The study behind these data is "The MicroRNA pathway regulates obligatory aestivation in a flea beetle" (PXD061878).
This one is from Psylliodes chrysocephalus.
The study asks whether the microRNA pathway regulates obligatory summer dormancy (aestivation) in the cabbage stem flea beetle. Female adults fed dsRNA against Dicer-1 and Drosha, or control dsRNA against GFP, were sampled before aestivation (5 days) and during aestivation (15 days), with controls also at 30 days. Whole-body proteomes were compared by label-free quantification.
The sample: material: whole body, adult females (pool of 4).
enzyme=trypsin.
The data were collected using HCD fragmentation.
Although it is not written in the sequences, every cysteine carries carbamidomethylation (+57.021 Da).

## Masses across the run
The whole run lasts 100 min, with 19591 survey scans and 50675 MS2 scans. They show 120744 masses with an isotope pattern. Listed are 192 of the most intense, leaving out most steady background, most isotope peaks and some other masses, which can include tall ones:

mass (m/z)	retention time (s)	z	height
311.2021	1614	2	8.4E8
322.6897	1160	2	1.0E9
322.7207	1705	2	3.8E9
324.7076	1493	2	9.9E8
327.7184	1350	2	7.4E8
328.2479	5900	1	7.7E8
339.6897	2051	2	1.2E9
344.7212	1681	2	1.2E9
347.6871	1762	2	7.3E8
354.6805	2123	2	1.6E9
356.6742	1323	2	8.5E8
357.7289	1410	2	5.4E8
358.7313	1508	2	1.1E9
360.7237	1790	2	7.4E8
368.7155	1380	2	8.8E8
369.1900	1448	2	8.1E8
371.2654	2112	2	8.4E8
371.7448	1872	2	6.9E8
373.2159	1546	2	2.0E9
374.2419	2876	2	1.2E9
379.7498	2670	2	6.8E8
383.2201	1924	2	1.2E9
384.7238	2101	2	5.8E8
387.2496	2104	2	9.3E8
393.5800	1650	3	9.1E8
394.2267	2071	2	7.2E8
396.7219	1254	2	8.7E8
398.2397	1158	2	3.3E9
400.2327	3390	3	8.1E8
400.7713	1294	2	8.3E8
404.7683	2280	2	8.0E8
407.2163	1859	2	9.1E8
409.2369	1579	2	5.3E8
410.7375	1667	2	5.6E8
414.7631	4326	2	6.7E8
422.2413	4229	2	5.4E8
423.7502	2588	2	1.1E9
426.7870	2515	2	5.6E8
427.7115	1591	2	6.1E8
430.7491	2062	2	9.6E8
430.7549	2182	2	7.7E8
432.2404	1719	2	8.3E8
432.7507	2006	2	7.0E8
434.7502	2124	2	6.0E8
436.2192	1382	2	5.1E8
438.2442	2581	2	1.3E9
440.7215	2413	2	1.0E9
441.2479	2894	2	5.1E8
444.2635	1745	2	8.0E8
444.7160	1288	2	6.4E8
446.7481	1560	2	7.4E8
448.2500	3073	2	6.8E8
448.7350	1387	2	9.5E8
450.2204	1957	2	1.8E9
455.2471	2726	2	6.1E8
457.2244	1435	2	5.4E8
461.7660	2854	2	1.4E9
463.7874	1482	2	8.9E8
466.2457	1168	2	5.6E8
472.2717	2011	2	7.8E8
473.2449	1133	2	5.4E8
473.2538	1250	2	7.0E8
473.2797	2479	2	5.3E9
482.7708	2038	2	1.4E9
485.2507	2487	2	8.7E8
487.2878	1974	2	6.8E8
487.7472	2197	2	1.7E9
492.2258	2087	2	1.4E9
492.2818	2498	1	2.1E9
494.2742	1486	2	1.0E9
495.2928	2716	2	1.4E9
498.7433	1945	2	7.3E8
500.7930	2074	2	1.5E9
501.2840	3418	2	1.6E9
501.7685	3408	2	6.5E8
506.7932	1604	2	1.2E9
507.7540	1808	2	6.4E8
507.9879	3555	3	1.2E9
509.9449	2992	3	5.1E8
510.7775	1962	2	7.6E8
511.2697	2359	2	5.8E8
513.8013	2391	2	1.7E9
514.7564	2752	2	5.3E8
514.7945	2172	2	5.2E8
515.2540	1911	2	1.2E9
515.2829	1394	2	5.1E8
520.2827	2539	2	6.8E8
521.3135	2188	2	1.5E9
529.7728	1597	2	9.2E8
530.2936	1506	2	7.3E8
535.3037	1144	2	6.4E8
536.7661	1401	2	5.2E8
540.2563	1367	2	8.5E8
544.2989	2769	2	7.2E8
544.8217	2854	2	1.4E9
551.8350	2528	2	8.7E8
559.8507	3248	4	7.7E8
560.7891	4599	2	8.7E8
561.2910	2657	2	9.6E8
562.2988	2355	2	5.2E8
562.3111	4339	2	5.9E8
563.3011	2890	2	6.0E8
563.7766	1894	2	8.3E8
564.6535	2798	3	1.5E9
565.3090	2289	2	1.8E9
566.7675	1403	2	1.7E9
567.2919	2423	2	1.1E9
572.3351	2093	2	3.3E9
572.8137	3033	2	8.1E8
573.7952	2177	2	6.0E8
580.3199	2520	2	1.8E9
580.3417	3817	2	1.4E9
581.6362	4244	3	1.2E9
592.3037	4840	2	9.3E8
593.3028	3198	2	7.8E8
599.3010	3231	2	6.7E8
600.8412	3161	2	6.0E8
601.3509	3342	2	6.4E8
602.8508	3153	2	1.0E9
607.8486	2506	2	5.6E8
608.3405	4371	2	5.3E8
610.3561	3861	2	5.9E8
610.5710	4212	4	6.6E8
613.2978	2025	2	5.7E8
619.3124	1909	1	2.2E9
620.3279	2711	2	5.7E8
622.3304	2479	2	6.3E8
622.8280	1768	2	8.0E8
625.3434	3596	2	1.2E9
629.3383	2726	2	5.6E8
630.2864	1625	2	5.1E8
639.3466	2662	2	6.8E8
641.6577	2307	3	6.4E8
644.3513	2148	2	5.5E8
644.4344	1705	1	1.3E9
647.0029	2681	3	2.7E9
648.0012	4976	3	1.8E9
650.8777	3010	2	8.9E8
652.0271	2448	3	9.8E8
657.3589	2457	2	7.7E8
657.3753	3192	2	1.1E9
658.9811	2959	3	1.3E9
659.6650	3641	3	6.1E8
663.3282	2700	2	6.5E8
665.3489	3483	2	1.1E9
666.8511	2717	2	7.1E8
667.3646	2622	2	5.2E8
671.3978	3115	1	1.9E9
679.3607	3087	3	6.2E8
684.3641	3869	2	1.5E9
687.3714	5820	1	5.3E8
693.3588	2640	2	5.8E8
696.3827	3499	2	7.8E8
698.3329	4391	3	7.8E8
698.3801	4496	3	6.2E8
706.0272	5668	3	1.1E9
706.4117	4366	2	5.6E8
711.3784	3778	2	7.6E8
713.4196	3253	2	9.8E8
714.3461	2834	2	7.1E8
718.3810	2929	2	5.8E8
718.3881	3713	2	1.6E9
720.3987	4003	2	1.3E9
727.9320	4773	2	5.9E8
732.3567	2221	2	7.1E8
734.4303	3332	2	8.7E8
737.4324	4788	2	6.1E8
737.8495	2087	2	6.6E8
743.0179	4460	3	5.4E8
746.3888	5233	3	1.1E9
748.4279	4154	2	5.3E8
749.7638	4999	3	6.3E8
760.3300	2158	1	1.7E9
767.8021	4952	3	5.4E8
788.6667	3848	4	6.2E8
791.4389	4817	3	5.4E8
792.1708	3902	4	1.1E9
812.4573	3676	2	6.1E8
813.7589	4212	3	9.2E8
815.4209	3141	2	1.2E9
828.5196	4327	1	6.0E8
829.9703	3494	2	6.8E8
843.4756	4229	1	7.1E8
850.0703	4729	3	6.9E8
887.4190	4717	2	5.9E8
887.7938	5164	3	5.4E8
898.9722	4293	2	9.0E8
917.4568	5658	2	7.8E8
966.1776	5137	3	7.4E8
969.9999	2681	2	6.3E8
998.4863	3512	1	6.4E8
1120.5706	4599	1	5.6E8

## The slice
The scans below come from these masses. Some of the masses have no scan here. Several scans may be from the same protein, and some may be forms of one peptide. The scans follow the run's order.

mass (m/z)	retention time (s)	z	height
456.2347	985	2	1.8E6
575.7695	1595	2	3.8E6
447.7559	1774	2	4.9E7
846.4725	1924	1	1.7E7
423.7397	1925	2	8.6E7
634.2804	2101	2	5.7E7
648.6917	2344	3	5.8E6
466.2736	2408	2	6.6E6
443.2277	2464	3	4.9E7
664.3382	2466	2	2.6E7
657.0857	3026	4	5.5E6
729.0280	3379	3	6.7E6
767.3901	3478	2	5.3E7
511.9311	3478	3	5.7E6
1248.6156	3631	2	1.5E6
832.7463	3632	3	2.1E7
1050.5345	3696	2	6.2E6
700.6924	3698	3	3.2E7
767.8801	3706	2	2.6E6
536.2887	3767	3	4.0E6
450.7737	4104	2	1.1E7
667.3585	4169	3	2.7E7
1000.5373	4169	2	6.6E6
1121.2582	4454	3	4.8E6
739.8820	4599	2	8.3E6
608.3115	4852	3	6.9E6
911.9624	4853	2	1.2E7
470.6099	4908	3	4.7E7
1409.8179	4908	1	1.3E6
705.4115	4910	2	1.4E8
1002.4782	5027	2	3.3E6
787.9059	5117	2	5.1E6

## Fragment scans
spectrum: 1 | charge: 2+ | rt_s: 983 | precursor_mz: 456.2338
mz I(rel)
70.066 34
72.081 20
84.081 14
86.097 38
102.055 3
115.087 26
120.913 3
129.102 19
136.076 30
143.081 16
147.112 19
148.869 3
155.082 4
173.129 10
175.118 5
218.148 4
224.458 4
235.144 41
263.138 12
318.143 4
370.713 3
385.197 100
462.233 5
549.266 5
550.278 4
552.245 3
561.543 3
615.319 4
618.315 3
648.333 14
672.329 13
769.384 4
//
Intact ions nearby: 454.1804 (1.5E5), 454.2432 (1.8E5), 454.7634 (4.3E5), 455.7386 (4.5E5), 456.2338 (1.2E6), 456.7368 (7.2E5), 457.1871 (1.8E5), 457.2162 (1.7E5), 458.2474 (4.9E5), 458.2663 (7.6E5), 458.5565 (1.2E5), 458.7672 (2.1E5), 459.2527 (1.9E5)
ID: AAPGYYAAK (0.95)
From: Alpha-1,4 glucan phosphorylase (PSYICH_LOCUS817, A0A9P0CIF6)
Identified fragments: 385.197 = y7^2 | 70.066 = imm(P) | 136.076 = imm(Y) | 115.087 = a2 | 129.102 = y1-H2O | 147.112 = y1 | 143.081 = b2 | 84.081 = imm(K-NH3) | 672.329 = y6 | 218.148 = y2 | 318.143 = internal PGY | 615.319 = y5 | 769.384 = y7 | 155.082 = internal PG | 552.245 = internal PGYYA

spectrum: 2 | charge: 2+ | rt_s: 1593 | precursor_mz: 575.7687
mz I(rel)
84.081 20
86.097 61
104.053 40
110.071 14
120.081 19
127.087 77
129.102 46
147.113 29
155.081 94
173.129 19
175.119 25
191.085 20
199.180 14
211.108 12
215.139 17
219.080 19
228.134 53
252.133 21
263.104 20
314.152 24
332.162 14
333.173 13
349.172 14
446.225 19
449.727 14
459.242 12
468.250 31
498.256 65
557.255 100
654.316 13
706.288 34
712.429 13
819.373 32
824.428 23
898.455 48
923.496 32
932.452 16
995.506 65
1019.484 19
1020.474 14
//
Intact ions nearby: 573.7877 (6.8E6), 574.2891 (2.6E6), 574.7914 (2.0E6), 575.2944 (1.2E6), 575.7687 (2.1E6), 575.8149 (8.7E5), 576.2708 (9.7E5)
ID: MSLIEEDGEK (0.99)
From: Alpha-1,4 glucan phosphorylase (PSYICH_LOCUS817, A0A9P0CIF6)
Identified fragments: 86.097 = imm(L/I) | 129.102 = y1-H2O | 104.053 = imm(M) | 706.288 = y6 | 819.373 = y7 | 147.113 = y1 | 314.152 = b3-H2O | 84.081 = imm(K-NH3) | 191.085 = a2 | 219.080 = b2 | 1019.484 = y9 | 932.452 = y8 | 332.162 = b3 | 333.173 = y3

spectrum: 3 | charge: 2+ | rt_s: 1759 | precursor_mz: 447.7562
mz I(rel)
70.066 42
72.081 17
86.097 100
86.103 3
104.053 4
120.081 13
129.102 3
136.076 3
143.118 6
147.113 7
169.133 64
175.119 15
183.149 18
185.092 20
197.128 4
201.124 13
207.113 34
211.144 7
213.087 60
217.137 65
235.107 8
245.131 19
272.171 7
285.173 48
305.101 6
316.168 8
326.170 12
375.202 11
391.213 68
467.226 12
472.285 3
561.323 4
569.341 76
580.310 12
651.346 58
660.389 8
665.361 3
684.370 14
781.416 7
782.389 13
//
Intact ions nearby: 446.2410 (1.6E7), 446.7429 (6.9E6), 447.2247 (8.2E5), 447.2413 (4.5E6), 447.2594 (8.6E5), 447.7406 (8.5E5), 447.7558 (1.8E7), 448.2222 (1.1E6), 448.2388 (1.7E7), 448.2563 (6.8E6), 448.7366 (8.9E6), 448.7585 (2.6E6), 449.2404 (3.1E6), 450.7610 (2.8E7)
ID: LPDPSLPR (0.99)
From: Alpha-1,4 glucan phosphorylase (PSYICH_LOCUS817, A0A9P0CIF6)
Identified fragments: 86.097 = imm(L/I) | 569.341 = y5 | 391.213 = y7^2 | 213.087 = internal PD | 285.173 = y5^2 | 70.066 = imm(P) | 185.092 = internal PS | 183.149 = a2 | 175.119 = y1 | 684.370 = y6 | 201.124 = internal SL | 326.170 = b3 | 272.171 = y2 | 211.144 = b2 | 781.416 = y7 | 472.285 = y4
Probably mixed in: LMALYER (2+), giving 245.131 = b2 | 316.168 = b3 | 467.226 = y3 | 580.310 = y4 | 651.346 = y5 | 782.389 = y6

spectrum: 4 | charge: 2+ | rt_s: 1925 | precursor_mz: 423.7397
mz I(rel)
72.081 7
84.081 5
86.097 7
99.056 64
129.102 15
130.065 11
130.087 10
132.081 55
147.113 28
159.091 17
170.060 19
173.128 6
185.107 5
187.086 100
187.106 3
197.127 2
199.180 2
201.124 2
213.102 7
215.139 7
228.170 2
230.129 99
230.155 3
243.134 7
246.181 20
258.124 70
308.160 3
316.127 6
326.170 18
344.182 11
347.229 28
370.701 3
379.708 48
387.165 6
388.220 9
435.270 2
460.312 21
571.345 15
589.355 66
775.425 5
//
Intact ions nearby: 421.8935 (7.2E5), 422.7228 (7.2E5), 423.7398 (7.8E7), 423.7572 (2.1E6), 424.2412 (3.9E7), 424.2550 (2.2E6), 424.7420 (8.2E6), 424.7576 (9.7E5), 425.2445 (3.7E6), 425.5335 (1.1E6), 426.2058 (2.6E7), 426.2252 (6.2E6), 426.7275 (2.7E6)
ID: AWEITVK (0.99)
From: Alpha-1,4 glucan phosphorylase (PSYICH_LOCUS817, A0A9P0CIF6)
Identified fragments: 230.129 = a2 | 258.124 = b2 | 589.355 = y5 | 379.708 = y6-NH3^2 | 347.229 = y3 | 147.113 = y1 | 460.312 = y4 | 246.181 = y2 | 326.170 = internal EIT-H2O | 159.091 = imm(W) | 571.345 = y5-H2O | 129.102 = y1-H2O | 344.182 = internal EIT | 130.087 = y1-NH3 | 388.220 = y6^2 | 86.097 = imm(L/I) | 72.081 = imm(V) | 215.139 = internal IT | 243.134 = internal EI | 173.128 = internal TV-CO | 387.165 = b3 | 316.127 = internal WE | 84.081 = imm(K-NH3) | 197.127 = internal IT-H2O | 228.170 = y2-H2O | 201.124 = internal TV

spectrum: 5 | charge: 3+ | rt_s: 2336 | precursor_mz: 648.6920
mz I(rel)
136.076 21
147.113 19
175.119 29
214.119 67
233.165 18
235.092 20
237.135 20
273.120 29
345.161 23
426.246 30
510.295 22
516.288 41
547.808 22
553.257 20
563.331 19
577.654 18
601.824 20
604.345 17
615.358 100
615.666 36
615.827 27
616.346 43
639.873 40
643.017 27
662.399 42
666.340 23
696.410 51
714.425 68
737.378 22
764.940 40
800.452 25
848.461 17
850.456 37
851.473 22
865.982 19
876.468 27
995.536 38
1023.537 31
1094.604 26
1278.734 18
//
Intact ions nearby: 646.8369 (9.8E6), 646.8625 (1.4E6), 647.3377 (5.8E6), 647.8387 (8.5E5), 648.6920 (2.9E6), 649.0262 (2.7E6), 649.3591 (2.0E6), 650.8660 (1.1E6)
ID: VNMAHLAIVGSHVVNGVAR (0.99)
From: Alpha-1,4 glucan phosphorylase (PSYICH_LOCUS817, A0A9P0CIF6)
Identified fragments: 615.358 = y6 | 714.425 = y7 | 214.119 = b2 | 696.410 = y14^2 | 516.288 = y5 | 639.873 = y13^2 | 764.940 = y15^2 | 995.536 = y10 | 850.456 = b8 | 615.666 = y18^3 | 426.246 = y8^2 | 175.119 = y1 | 615.827 = b12^2 | 643.017 = precursor-NH3^3 | 876.468 = b18-H2O^2 | 1094.604 = y11 | 800.452 = y16^2 | 345.161 = b3 | 666.340 = b6 | 851.473 = y8 | 547.808 = y11^2 | 737.378 = b7 | 553.257 = b5 | 237.135 = internal HV | 865.982 = y17^2 | 1278.734 = y13 | 577.654 = y17^3 | 604.345 = y12^2

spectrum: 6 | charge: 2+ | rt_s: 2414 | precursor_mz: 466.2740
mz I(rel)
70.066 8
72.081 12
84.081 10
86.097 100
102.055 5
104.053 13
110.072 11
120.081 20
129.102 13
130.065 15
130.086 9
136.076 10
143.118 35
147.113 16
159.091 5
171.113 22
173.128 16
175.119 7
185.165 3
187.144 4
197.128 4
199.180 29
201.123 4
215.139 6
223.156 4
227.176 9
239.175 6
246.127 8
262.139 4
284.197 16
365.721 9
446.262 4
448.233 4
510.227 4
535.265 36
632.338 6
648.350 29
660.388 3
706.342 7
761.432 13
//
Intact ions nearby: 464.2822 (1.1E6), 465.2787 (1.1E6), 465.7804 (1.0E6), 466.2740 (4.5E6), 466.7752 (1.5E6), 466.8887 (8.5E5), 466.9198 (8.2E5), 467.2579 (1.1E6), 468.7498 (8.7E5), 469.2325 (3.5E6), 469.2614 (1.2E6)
ID: GLLLSCIR (0.99)
From: 2-oxoisovalerate dehydrogenase subunit beta, mitochondrial (PSYICH_LOCUS10379, A0A9P0GHX0)
Identified fragments: 86.097 = imm(L/I) | 535.265 = y4 | 143.118 = a2 | 648.350 = y5 | 199.180 = internal LL-CO | 171.113 = b2 | 173.128 = internal LS-CO | 284.197 = b3 | 761.432 = y6 | 227.176 = internal LL | 175.119 = y1 | 201.123 = internal LS | 448.233 = y3

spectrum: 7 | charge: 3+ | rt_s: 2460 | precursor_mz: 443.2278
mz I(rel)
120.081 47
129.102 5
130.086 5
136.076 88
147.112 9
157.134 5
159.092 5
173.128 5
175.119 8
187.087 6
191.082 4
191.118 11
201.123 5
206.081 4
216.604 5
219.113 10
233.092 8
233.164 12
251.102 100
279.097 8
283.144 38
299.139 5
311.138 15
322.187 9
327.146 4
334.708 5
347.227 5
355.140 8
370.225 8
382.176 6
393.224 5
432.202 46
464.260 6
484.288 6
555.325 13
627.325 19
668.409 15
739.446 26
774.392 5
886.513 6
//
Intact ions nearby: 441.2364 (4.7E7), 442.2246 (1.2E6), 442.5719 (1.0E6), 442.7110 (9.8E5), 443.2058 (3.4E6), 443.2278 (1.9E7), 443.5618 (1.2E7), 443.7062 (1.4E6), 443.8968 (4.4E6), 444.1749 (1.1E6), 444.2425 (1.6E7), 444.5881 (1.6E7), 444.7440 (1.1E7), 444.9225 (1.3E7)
ID: DYYFALAHTVK (0.99)
From: Alpha-1,4 glucan phosphorylase (PSYICH_LOCUS817, A0A9P0CIF6)
Identified fragments: 251.102 = a2 | 136.076 = imm(Y) | 120.081 = imm(F) | 283.144 = internal YF-CO | 739.446 = y7 | 311.138 = internal YF | 668.409 = y6 | 555.325 = y5 | 191.118 = internal FA-CO | 219.113 = internal FA | 322.187 = internal LAH | 147.112 = y1 | 279.097 = b2 | 370.225 = y7^2 | 484.288 = y4 | 382.176 = internal YFA | 886.513 = y8 | 347.227 = y3 | 130.086 = y1-NH3 | 393.224 = internal ALAH | 201.123 = internal TV | 129.102 = y1-H2O | 173.128 = internal TV-CO | 334.708 = y6^2

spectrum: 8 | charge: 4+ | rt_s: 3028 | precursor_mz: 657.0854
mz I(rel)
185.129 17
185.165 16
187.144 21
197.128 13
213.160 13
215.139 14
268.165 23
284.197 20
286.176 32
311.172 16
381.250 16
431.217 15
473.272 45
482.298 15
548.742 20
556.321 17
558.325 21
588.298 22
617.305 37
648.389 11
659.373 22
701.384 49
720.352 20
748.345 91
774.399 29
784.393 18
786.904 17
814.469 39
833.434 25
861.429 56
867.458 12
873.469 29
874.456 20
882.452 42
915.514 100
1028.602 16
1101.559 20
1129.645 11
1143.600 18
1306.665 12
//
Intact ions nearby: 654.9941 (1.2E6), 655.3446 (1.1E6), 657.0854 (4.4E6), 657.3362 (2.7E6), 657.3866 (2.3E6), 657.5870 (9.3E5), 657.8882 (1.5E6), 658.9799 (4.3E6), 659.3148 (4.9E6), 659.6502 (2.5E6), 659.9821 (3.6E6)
ID: ARPEYMLPVNFYGNVVDTPEGKK with an M+1 precursor (0.90)
From: Alpha-1,4 glucan phosphorylase (PSYICH_LOCUS817, A0A9P0CIF6)
Identified fragments: 748.345 = b6 | 861.429 = b7 | 882.452 = y16^2 | 617.305 = b5 | 873.469 = y8 | 774.399 = y7 | 833.434 = a7 | 659.373 = y6 | 558.325 = y5 | 720.352 = a6 | 1143.600 = y11 | 784.393 = y14^2 | 311.172 = internal PVN | 431.217 = b7^2 | 1306.665 = y12

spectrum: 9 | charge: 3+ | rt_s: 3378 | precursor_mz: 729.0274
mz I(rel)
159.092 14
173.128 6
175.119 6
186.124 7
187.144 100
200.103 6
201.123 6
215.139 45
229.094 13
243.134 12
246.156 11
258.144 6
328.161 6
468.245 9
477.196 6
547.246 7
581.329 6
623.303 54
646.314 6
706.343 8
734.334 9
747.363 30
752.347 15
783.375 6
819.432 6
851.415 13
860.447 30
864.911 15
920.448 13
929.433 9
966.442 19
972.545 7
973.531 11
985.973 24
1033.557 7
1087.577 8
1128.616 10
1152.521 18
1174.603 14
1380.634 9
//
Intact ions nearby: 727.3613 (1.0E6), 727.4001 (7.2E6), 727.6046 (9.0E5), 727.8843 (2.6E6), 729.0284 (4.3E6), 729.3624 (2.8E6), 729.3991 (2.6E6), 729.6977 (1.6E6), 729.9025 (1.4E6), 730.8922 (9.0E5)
ID: TIIEYGKDIWDVEPSYEK (0.99)
From: Alpha-1,4 glucan phosphorylase (PSYICH_LOCUS817, A0A9P0CIF6)
Identified fragments: 187.144 = a2 | 623.303 = y5 | 215.139 = b2 | 985.973 = y16^2 | 966.442 = y8 | 1152.521 = y9 | 752.347 = y6 | 864.911 = y14^2 | 159.092 = imm(W) | 851.415 = y7 | 243.134 = internal IE | 929.433 = y15^2 | 1380.634 = y11 | 734.334 = y6-H2O | 186.124 = internal GK | 1033.557 = b9 | 783.375 = y13^2 | 258.144 = y2-H2O | 477.196 = internal EPSY

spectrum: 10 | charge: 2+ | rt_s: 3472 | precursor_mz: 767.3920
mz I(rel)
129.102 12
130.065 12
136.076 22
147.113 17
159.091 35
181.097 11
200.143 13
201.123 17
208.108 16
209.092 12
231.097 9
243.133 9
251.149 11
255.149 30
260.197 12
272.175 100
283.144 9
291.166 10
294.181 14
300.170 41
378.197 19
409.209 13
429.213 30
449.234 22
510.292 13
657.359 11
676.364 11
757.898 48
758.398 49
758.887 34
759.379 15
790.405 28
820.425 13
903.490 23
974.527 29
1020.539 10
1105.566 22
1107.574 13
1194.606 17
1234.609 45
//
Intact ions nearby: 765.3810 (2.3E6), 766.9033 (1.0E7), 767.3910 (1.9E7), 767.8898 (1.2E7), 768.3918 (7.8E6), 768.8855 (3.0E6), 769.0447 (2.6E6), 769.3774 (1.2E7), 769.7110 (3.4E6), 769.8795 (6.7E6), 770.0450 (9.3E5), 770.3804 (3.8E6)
ID: WLEMAINNIASSGK (0.99)
From: Alpha-1,4 glucan phosphorylase (PSYICH_LOCUS817, A0A9P0CIF6)
Identified fragments: 272.175 = a2 | 1234.609 = y12 | 300.170 = b2 | 159.091 = imm(W) | 429.213 = b3 | 974.527 = y10 | 790.405 = y8 | 903.490 = y9 | 1105.566 = y11 | 449.234 = y5 | 378.197 = y4 | 147.113 = y1 | 129.102 = y1-H2O | 676.364 = y7 | 291.166 = y3 | 243.133 = internal LE
Probably mixed in: QPISSSLYFSYLK (2+), giving 260.197 = y2 | 510.292 = y4 | 657.359 = y5 | 820.425 = y6 | 1020.539 = y8 | 1107.574 = y9 | 1194.606 = y10

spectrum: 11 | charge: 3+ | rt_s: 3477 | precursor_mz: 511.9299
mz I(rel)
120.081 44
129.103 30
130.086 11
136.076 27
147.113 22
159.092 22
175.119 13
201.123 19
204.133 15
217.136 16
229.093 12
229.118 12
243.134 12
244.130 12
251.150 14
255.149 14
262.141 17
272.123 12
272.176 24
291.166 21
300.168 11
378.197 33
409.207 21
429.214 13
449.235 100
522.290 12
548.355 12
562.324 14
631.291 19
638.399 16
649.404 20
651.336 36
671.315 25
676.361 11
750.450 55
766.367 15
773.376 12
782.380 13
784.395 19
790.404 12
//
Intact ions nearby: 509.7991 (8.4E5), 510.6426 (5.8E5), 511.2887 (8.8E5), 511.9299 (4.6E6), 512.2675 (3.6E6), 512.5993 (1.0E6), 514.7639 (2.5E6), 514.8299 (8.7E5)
Same neutral mass as scan 10, at another charge and at about the same time. The peaks in common include that scan's b2, b3, y1, y3, y4, y5, y7 and y8.
ID: WLEMAINNIASSGK (0.99)
From: Alpha-1,4 glucan phosphorylase (PSYICH_LOCUS817, A0A9P0CIF6)
Identified fragments: 449.235 = y5 | 378.197 = y4 | 129.103 = y1-H2O | 272.176 = a2 | 159.092 = imm(W) | 147.113 = y1 | 291.166 = y3 | 631.291 = b5 | 204.133 = y2 | 562.324 = y6 | 429.214 = b3 | 773.376 = y8-NH3 | 243.134 = internal LE | 229.093 = internal NN | 790.404 = y8 | 300.168 = b2 | 130.086 = y1-NH3 | 676.361 = y7

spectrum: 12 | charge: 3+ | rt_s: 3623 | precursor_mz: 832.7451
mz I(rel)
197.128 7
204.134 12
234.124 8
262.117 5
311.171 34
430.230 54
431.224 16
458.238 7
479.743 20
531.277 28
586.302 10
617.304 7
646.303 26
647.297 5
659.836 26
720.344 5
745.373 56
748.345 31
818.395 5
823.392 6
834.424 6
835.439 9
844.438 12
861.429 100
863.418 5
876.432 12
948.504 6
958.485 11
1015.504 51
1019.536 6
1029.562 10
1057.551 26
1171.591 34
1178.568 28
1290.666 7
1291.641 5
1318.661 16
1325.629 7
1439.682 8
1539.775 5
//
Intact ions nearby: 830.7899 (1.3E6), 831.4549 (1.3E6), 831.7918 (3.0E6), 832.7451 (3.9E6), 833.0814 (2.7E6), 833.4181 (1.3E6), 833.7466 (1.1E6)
ID: ARPEYMLPVNFYGNVVDTPEGK (0.99)
From: Alpha-1,4 glucan phosphorylase (PSYICH_LOCUS817, A0A9P0CIF6)
Identified fragments: 861.429 = b7 | 745.373 = y7 | 430.230 = y4 | 1015.504 = y10 | 311.171 = internal PVN | 1171.591 = b10 | 748.345 = b6 | 1178.568 = y11 | 531.277 = y5 | 659.836 = b11^2 | 1057.551 = b9 | 646.303 = y6 | 479.743 = b8^2 | 1318.661 = b11 | 204.134 = y2 | 876.432 = b15^2 | 844.438 = y8 | 958.485 = b8 | 586.302 = b10^2 | 1029.562 = a9 | 1439.682 = y13 | 234.124 = internal NF-CO | 1290.666 = a11 | 197.128 = internal PV | 1325.629 = y12 | 617.304 = b5 | 458.238 = internal PVNF | 720.344 = y13^2 | 262.117 = internal NF

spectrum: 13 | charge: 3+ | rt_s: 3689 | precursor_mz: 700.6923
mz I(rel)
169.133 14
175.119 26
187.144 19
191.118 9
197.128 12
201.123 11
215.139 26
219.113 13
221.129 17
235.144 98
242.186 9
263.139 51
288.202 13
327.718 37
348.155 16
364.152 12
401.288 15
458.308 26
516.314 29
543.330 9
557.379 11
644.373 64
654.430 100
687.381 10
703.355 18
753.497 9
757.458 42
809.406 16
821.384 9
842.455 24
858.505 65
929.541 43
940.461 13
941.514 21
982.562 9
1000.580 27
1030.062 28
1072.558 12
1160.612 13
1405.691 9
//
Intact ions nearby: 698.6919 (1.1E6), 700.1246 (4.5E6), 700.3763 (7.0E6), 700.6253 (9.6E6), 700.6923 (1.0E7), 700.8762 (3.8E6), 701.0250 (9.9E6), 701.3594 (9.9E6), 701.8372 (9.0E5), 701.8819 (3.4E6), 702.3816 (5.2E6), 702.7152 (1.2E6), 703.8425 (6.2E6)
ID: LKQEYFMCAATLQDIIR (0.99)
From: Alpha-1,4 glucan phosphorylase (PSYICH_LOCUS817, A0A9P0CIF6)
Identified fragments: 858.505 = y7 | 644.373 = y5 | 929.541 = y8 | 757.458 = y6 | 516.314 = y4 | 1000.580 = y9 | 175.119 = y1 | 401.288 = y3 | 940.461 = b7 | 1160.612 = y10 | 288.202 = y2 | 242.186 = b2 | 982.562 = y9-H2O

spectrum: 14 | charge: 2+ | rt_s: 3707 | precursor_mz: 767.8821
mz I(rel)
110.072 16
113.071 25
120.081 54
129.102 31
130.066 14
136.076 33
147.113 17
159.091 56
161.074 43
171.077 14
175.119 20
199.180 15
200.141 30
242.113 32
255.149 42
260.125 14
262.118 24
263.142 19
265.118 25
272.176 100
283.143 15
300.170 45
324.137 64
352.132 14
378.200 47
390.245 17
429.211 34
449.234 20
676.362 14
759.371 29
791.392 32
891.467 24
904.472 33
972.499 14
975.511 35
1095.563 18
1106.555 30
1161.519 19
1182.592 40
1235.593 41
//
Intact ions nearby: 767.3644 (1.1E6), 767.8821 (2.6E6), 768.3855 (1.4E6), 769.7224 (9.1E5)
Against scan 10, the neutral mass is about 0.98 Da heavier. The peaks in common include that scan's b2, b3, y1, y4, y5 and y7. Moved by the same mass: that scan's y8 to 791.392, y9 to 904.472, y10 to 975.511, y11 to 1106.555, y12 to 1235.593.
ID: WLEMAIN[+0.9840]NIASSGK (0.95)
From: Alpha-1,4 glucan phosphorylase (PSYICH_LOCUS817, A0A9P0CIF6)
Identified fragments: 272.176 = a2 | 159.091 = imm(W) | 378.200 = y4 | 300.170 = b2 | 1235.593 = y12 | 975.511 = y10 | 429.211 = b3 | 904.472 = y9 | 791.392 = y8 | 129.102 = y1-H2O | 1106.555 = y11 | 759.371 = precursor-NH3^2 | 449.234 = y5 | 147.113 = y1 | 676.362 = y7

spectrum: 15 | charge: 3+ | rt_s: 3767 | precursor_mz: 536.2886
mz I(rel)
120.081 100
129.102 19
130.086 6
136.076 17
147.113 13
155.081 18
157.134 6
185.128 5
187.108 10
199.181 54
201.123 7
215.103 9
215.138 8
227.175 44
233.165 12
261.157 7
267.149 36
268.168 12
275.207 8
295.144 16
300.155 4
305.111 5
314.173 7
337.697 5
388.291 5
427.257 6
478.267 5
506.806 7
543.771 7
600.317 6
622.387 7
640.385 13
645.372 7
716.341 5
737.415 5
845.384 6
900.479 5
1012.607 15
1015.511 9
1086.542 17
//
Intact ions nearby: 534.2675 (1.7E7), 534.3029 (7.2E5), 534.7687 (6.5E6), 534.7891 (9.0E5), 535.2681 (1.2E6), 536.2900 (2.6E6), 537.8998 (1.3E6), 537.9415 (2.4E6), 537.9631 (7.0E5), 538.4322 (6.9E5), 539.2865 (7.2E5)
ID: FFLLADYDAYIKK (0.99)
From: Alpha-1,4 glucan phosphorylase (PSYICH_LOCUS817, A0A9P0CIF6)
Identified fragments: 120.081 = imm(F) | 199.181 = internal LL-CO | 227.175 = internal LL | 267.149 = a2 | 129.102 = y1-H2O | 136.076 = imm(Y) | 1086.542 = y9 | 295.144 = b2 | 147.113 = y1 | 233.165 = internal FL-CO | 1015.511 = y8 | 275.207 = y2 | 622.387 = y5 | 543.771 = y9^2 | 261.157 = internal FL | 600.317 = y10^2 | 130.086 = y1-NH3 | 157.134 = internal LA-CO | 900.479 = y7 | 388.291 = y3 | 185.128 = internal LA | 737.415 = y6 | 300.155 = internal LAD

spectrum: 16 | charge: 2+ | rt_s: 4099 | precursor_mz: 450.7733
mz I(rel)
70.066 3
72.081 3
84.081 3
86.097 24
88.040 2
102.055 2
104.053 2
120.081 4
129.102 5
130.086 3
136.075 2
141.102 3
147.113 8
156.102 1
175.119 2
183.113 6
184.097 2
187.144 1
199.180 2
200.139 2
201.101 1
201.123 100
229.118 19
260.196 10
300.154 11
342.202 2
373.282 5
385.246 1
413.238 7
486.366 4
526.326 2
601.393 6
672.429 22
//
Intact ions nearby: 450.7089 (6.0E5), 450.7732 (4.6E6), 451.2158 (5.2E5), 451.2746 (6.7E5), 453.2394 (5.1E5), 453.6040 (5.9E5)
ID: DLADILLK (0.99)
From: Alpha-1,4 glucan phosphorylase (PSYICH_LOCUS817, A0A9P0CIF6)
Identified fragments: 201.123 = a2 | 86.097 = imm(L/I) | 672.429 = y6 | 229.118 = b2 | 300.154 = b3 | 260.196 = y2 | 147.113 = y1 | 413.238 = internal LADI | 601.393 = y5 | 129.102 = y1-H2O | 373.282 = y3 | 486.366 = y4 | 130.086 = y1-NH3 | 84.081 = imm(K-NH3) | 88.040 = a1 | 342.202 = internal DIL

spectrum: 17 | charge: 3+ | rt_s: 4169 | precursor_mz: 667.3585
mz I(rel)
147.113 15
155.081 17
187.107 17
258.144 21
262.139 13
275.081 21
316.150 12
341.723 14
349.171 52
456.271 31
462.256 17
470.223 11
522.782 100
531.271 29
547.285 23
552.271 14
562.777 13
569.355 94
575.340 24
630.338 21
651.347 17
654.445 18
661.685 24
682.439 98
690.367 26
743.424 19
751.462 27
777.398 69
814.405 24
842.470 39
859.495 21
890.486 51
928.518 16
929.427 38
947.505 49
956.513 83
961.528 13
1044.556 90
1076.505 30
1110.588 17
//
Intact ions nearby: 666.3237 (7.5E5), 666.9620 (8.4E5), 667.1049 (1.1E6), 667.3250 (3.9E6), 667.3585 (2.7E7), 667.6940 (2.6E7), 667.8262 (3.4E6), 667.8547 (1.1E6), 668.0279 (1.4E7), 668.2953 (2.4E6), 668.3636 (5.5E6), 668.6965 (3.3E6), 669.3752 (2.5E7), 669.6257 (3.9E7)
ID: RWLLLCNPGLSDLISDK (0.99)
From: Alpha-1,4 glucan phosphorylase (PSYICH_LOCUS817, A0A9P0CIF6)
Identified fragments: 522.782 = y10^2 | 682.439 = b5 | 569.355 = b4 | 1044.556 = y10 | 956.513 = b7 | 777.398 = y7 | 349.171 = y3 | 890.486 = y8 | 947.505 = y9 | 842.470 = b6 | 456.271 = b3 | 690.367 = y6 | 661.685 = precursor-NH3^3 | 575.340 = y5 | 547.285 = b9-NH3^2 | 275.081 = internal CN | 654.445 = a5 | 1110.588 = b9 | 462.256 = y4 | 155.081 = internal PG | 928.518 = a7 | 147.113 = y1 | 341.723 = b5^2 | 262.139 = y2 | 316.150 = internal LSD | 470.223 = internal PGLSD
Probably mixed in: SGLFDYVEFTR (2+), giving 258.144 = b3 | 651.347 = y5 | 814.405 = y6 | 1076.505 = y8

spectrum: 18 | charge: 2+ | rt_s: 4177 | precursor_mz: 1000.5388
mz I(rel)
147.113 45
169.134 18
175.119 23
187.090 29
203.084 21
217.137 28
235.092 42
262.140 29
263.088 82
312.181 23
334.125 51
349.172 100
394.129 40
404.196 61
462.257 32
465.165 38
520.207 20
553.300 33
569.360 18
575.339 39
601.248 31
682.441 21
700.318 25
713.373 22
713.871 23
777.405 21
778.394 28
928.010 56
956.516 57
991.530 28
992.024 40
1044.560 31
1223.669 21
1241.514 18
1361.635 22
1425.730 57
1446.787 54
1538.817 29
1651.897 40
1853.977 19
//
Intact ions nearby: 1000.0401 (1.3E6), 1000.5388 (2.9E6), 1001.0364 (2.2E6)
The same neutral mass as scan 17, at another charge and at about the same time. Shared peaks include scan 17's b7, y1, y2, y3, y4, y5, y7 and y10.
ID: RWLLLCNPGLSDLISDK (0.99)
From: Alpha-1,4 glucan phosphorylase (PSYICH_LOCUS817, A0A9P0CIF6)
Identified fragments: 349.172 = y3 | 1425.730 = b12 | 956.516 = b7 | 147.113 = y1 | 1651.897 = b14 | 992.024 = precursor-NH3^2 | 575.339 = y5 | 462.257 = y4 | 1044.560 = y10 | 1538.817 = b13 | 262.140 = y2 | 991.530 = precursor-H2O^2 | 713.871 = b12^2 13C | 713.373 = b12^2 | 682.441 = b5 | 777.405 = y7 | 1223.669 = b10 | 1853.977 = b16 | 569.360 = b4

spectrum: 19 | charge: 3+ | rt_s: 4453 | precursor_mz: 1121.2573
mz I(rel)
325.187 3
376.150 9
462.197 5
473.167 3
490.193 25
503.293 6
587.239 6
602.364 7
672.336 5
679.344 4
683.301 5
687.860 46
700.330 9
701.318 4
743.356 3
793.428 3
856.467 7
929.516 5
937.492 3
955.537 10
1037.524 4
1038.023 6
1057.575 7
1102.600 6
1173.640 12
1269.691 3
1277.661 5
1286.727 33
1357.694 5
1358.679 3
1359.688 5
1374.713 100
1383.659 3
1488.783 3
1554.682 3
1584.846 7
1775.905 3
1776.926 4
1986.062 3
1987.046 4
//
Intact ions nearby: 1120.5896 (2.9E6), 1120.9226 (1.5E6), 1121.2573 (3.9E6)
ID: KWVNTQVVFALPYDNPIPGYQNNVVNTLR with an M+2 precursor (0.90)
From: Alpha-1,4 glucan phosphorylase (PSYICH_LOCUS817, A0A9P0CIF6)
Identified fragments: 1374.713 = y12 | 687.860 = y12^2 | 1286.727 = b11 | 490.193 = internal PYDN | 1173.640 = b10 | 955.537 = b8 | 376.150 = internal PYD | 700.330 = internal PYDNPI | 1584.846 = y14 | 856.467 = b7 | 1057.575 = y9 | 602.364 = y5 | 503.293 = y4 | 1038.023 = y18^2 13C | 1102.600 = b9 | 1277.661 = y11 | 929.516 = y8 | 1357.694 = y12-NH3 | 1037.524 = y18^2 | 679.344 = y12-NH3^2 | 325.187 = internal NPI | 1986.062 = b17 | 1269.691 = b11-NH3 | 1775.905 = b15

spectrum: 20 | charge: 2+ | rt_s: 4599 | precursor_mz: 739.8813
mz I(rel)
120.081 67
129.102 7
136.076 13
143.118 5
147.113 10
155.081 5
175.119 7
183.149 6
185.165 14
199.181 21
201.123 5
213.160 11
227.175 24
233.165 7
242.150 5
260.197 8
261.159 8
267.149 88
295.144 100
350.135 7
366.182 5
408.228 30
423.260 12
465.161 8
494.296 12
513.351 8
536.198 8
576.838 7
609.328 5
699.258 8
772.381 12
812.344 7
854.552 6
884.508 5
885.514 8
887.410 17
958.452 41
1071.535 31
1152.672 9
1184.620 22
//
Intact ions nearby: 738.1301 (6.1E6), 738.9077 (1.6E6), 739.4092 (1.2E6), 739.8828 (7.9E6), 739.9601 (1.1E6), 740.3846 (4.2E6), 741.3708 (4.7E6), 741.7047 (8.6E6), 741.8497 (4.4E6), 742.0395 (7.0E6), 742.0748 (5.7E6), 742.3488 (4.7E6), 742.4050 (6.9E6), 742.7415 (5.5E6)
Compared with scan 15, this peptide measures about 128.10 Da lighter. Recurring here: that scan's b2 and y1. Shifted by that mass: scan 15's y3 to 260.197 (y2 here), y5 to 494.296 (y4 here), y6 to 609.328 (y5 here), y7 to 772.381 (y6 here), y8 to 887.410 (y7 here).
ID: FFLLADYDAYIK (0.99)
From: Alpha-1,4 glucan phosphorylase (PSYICH_LOCUS817, A0A9P0CIF6)
Identified fragments: 295.144 = b2 | 267.149 = a2 | 120.081 = imm(F) | 958.452 = y8 | 1071.535 = y9 | 408.228 = b3 | 227.175 = internal LL | 1184.620 = y10 | 199.181 = internal LL-CO | 887.410 = y7 | 136.076 = imm(Y) | 494.296 = y4 | 772.381 = y6 | 423.260 = y3 | 147.113 = y1 | 465.161 = internal ADYD | 261.159 = internal FL | 260.197 = y2 | 129.102 = y1-H2O | 350.135 = internal ADY | 233.165 = internal FL-CO | 609.328 = y5

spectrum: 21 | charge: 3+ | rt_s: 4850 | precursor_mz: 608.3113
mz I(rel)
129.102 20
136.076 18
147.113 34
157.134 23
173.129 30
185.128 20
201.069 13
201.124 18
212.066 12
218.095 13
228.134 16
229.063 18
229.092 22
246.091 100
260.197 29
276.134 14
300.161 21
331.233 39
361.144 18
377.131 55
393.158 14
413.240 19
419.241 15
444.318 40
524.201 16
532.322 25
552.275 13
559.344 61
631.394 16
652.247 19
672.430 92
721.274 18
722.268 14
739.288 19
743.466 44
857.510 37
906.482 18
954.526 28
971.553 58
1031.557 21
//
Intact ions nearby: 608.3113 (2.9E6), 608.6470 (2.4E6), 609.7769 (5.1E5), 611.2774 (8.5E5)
ID: MNMFQSINNALDIALK (0.99)
From: 2-oxoisovalerate dehydrogenase subunit beta, mitochondrial (PSYICH_LOCUS10379, A0A9P0GHX0)
Identified fragments: 246.091 = b2 | 672.430 = y6 | 559.344 = y5 | 971.553 = y9 | 377.131 = b3 | 743.466 = y7 | 444.318 = y4 | 331.233 = y3 | 857.510 = y8 | 147.113 = y1 | 173.129 = internal SI-CO | 260.197 = y2 | 954.526 = y9-NH3 | 157.134 = internal AL-CO | 229.092 = internal NN | 129.102 = y1-H2O | 185.128 = internal AL | 739.288 = b6 | 413.240 = internal ALDI | 201.124 = internal SI | 229.063 = b2-NH3 | 721.274 = b6-H2O | 524.201 = b4 | 228.134 = internal IN | 393.158 = internal NMF | 722.268 = b6-NH3 | 276.134 = internal FQ | 218.095 = a2

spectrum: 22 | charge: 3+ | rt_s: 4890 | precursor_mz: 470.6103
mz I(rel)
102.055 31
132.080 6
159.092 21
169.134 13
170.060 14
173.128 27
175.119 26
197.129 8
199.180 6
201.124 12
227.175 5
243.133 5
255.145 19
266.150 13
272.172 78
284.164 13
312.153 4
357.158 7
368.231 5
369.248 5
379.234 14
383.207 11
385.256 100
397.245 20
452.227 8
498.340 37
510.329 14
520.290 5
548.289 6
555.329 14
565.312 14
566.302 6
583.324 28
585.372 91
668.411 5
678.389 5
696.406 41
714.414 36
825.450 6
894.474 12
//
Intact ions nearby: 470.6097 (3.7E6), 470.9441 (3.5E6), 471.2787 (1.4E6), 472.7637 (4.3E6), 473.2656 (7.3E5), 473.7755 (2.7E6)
ID: WPVSLLESILPR (0.99)
From: Alpha-1,4 glucan phosphorylase (PSYICH_LOCUS817, A0A9P0CIF6)
Identified fragments: 385.256 = y3 | 585.372 = y5 | 272.172 = y2 | 696.406 = b6 | 498.340 = y4 | 714.414 = y6 | 102.055 = imm(E) | 583.324 = b5 | 173.128 = internal SL-CO | 175.119 = y1 | 159.092 = imm(W) | 397.245 = internal PVSL | 255.145 = y2-NH3 | 555.329 = y10-NH3^2 | 510.329 = internal PVSLL | 565.312 = b5-H2O | 169.134 = internal PV-CO | 894.474 = b8-H2O | 201.124 = internal SL | 383.207 = b3 | 197.129 = internal PV | 452.227 = b4-H2O | 825.450 = b7 | 199.180 = internal LL-CO | 668.411 = a6 | 243.133 = internal LE | 368.231 = y3-NH3 | 227.175 = internal LL

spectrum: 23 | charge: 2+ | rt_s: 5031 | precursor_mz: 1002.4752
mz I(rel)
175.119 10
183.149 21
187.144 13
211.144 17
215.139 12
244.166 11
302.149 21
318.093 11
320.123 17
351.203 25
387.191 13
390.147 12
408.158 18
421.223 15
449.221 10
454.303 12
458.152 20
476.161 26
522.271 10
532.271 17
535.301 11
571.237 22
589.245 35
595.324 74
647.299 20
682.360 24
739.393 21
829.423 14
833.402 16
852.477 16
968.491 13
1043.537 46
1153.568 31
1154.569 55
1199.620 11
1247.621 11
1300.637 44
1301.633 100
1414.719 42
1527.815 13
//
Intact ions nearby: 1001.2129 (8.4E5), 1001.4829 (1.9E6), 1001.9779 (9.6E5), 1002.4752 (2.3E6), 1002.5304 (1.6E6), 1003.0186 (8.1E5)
ID: SDDSALIFGEDIGFGGVFR with an M+2 precursor (0.90)
From: 2-oxoisovalerate dehydrogenase subunit beta, mitochondrial (PSYICH_LOCUS10379, A0A9P0GHX0)
Identified fragments: 1301.633 = y12 13C | 1154.569 = y11 13C | 1300.637 = y12 | 589.245 = b6 | 1153.568 = y11 | 476.161 = b5 | 682.360 = y6 | 571.237 = b6-H2O | 739.393 = y7 | 458.152 = b5-H2O | 852.477 = y8 | 387.191 = internal DSAL | 318.093 = b3 | 535.301 = y5 | 175.119 = y1

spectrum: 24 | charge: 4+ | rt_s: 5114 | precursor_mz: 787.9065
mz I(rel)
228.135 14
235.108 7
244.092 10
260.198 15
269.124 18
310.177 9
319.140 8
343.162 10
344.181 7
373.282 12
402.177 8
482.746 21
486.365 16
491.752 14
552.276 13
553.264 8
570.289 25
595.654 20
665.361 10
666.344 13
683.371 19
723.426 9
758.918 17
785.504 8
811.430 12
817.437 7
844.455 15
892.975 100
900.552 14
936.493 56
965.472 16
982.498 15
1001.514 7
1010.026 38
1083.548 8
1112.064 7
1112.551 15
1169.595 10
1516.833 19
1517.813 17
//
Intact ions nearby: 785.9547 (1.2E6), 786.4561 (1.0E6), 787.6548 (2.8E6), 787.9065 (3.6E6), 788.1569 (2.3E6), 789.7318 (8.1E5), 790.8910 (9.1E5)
ID: QVVDQIQNGFFSPGNPDEFKDLADILLK with an M+1 precursor (0.98)
From: Alpha-1,4 glucan phosphorylase (PSYICH_LOCUS817, A0A9P0CIF6)
Identified fragments: 892.975 = y16^2 | 936.493 = y17^2 | 1010.026 = y18^2 | 570.289 = b5 | 595.654 = y16^3 | 1516.833 = y13 | 683.371 = b6 | 269.124 = internal PGN | 758.918 = y13^2 | 486.365 = y4 | 965.472 = b9-NH3 | 1112.551 = b10-NH3 | 982.498 = b9 | 844.455 = y15^2 | 260.198 = y2 | 228.135 = b2 | 900.552 = y8 | 666.344 = b6-NH3 | 552.276 = b5-H2O | 373.282 = y3 | 811.430 = b7 | 244.092 = internal DQ | 665.361 = b6-H2O | 343.162 = internal VDQ | 310.177 = b3-NH3 | 319.140 = internal NGF | 1083.548 = y19^2 | 553.264 = b5-NH3 | 785.504 = y7 | 1001.514 = y18-NH3^2 | 1112.064 = y20^2 | 235.108 = internal FS

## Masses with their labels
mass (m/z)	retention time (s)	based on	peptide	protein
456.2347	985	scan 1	AAPGYYAAK	Alpha-1,4 glucan phosphorylase (A0A9P0CIF6)
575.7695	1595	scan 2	MSLIEEDGEK	Alpha-1,4 glucan phosphorylase (A0A9P0CIF6)
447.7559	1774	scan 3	LPDPSLPR	Alpha-1,4 glucan phosphorylase (A0A9P0CIF6)
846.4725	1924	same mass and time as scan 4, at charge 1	AWEITVK	Alpha-1,4 glucan phosphorylase (A0A9P0CIF6)
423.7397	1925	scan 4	AWEITVK	Alpha-1,4 glucan phosphorylase (A0A9P0CIF6)
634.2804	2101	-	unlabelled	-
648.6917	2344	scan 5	VNMAHLAIVGSHVVNGVAR	Alpha-1,4 glucan phosphorylase (A0A9P0CIF6)
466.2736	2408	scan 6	GLLLSCIR	2-oxoisovalerate dehydrogenase subunit beta, mitochondrial (A0A9P0GHX0)
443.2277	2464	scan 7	DYYFALAHTVK	Alpha-1,4 glucan phosphorylase (A0A9P0CIF6)
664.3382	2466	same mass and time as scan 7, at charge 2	DYYFALAHTVK	Alpha-1,4 glucan phosphorylase (A0A9P0CIF6)
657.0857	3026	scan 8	ARPEYMLPVNFYGNVVDTPEGKK with an M+1 precursor	Alpha-1,4 glucan phosphorylase (A0A9P0CIF6)
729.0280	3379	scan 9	TIIEYGKDIWDVEPSYEK	Alpha-1,4 glucan phosphorylase (A0A9P0CIF6)
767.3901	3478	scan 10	WLEMAINNIASSGK	Alpha-1,4 glucan phosphorylase (A0A9P0CIF6)
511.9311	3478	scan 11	WLEMAINNIASSGK	Alpha-1,4 glucan phosphorylase (A0A9P0CIF6)
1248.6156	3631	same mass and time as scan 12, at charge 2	ARPEYMLPVNFYGNVVDTPEGK	Alpha-1,4 glucan phosphorylase (A0A9P0CIF6)
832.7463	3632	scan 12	ARPEYMLPVNFYGNVVDTPEGK	Alpha-1,4 glucan phosphorylase (A0A9P0CIF6)
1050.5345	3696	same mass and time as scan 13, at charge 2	LKQEYFMCAATLQDIIR	Alpha-1,4 glucan phosphorylase (A0A9P0CIF6)
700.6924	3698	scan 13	LKQEYFMCAATLQDIIR	Alpha-1,4 glucan phosphorylase (A0A9P0CIF6)
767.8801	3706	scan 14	WLEMAIN[+0.9840]NIASSGK	Alpha-1,4 glucan phosphorylase (A0A9P0CIF6)
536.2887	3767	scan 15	FFLLADYDAYIKK	Alpha-1,4 glucan phosphorylase (A0A9P0CIF6)
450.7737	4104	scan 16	DLADILLK	Alpha-1,4 glucan phosphorylase (A0A9P0CIF6)
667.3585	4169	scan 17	RWLLLCNPGLSDLISDK	Alpha-1,4 glucan phosphorylase (A0A9P0CIF6)
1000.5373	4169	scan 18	RWLLLCNPGLSDLISDK	Alpha-1,4 glucan phosphorylase (A0A9P0CIF6)
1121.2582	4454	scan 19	KWVNTQVVFALPYDNPIPGYQNNVVNTLR with an M+2 precursor	Alpha-1,4 glucan phosphorylase (A0A9P0CIF6)
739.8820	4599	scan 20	FFLLADYDAYIK	Alpha-1,4 glucan phosphorylase (A0A9P0CIF6)
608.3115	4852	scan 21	MNMFQSINNALDIALK	2-oxoisovalerate dehydrogenase subunit beta, mitochondrial (A0A9P0GHX0)
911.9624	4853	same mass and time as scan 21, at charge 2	MNMFQSINNALDIALK	2-oxoisovalerate dehydrogenase subunit beta, mitochondrial (A0A9P0GHX0)
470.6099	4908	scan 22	WPVSLLESILPR	Alpha-1,4 glucan phosphorylase (A0A9P0CIF6)
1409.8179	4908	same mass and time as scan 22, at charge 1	WPVSLLESILPR	Alpha-1,4 glucan phosphorylase (A0A9P0CIF6)
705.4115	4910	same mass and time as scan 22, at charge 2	WPVSLLESILPR	Alpha-1,4 glucan phosphorylase (A0A9P0CIF6)
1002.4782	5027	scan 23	SDDSALIFGEDIGFGGVFR with an M+2 precursor	2-oxoisovalerate dehydrogenase subunit beta, mitochondrial (A0A9P0GHX0)
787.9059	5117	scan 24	QVVDQIQNGFFSPGNPDEFKDLADILLK with an M+1 precursor	Alpha-1,4 glucan phosphorylase (A0A9P0CIF6)

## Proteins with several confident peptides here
- Scans 1, 2, 3, 4, 5, 7, 8, 9, 10, 11, 12, 13, 14, 15, 16, 17, 18, 19, 20, 22 and 24: 18 peptides of Alpha-1,4 glucan phosphorylase (PSYICH_LOCUS817, A0A9P0CIF6). These scans cover residues 51-61, 193-243, 294-310, 365-371, 388-399, 429-438, 440-458, 491-507, 610-618, 741-768, 772-784, 798-811 and 817-842 of its 847 residues.
- Scans 6, 21 and 23: 3 peptides of 2-oxoisovalerate dehydrogenase subunit beta, mitochondrial (PSYICH_LOCUS10379, A0A9P0GHX0). These scans cover residues 48-82 and 200-207 of its 369 residues.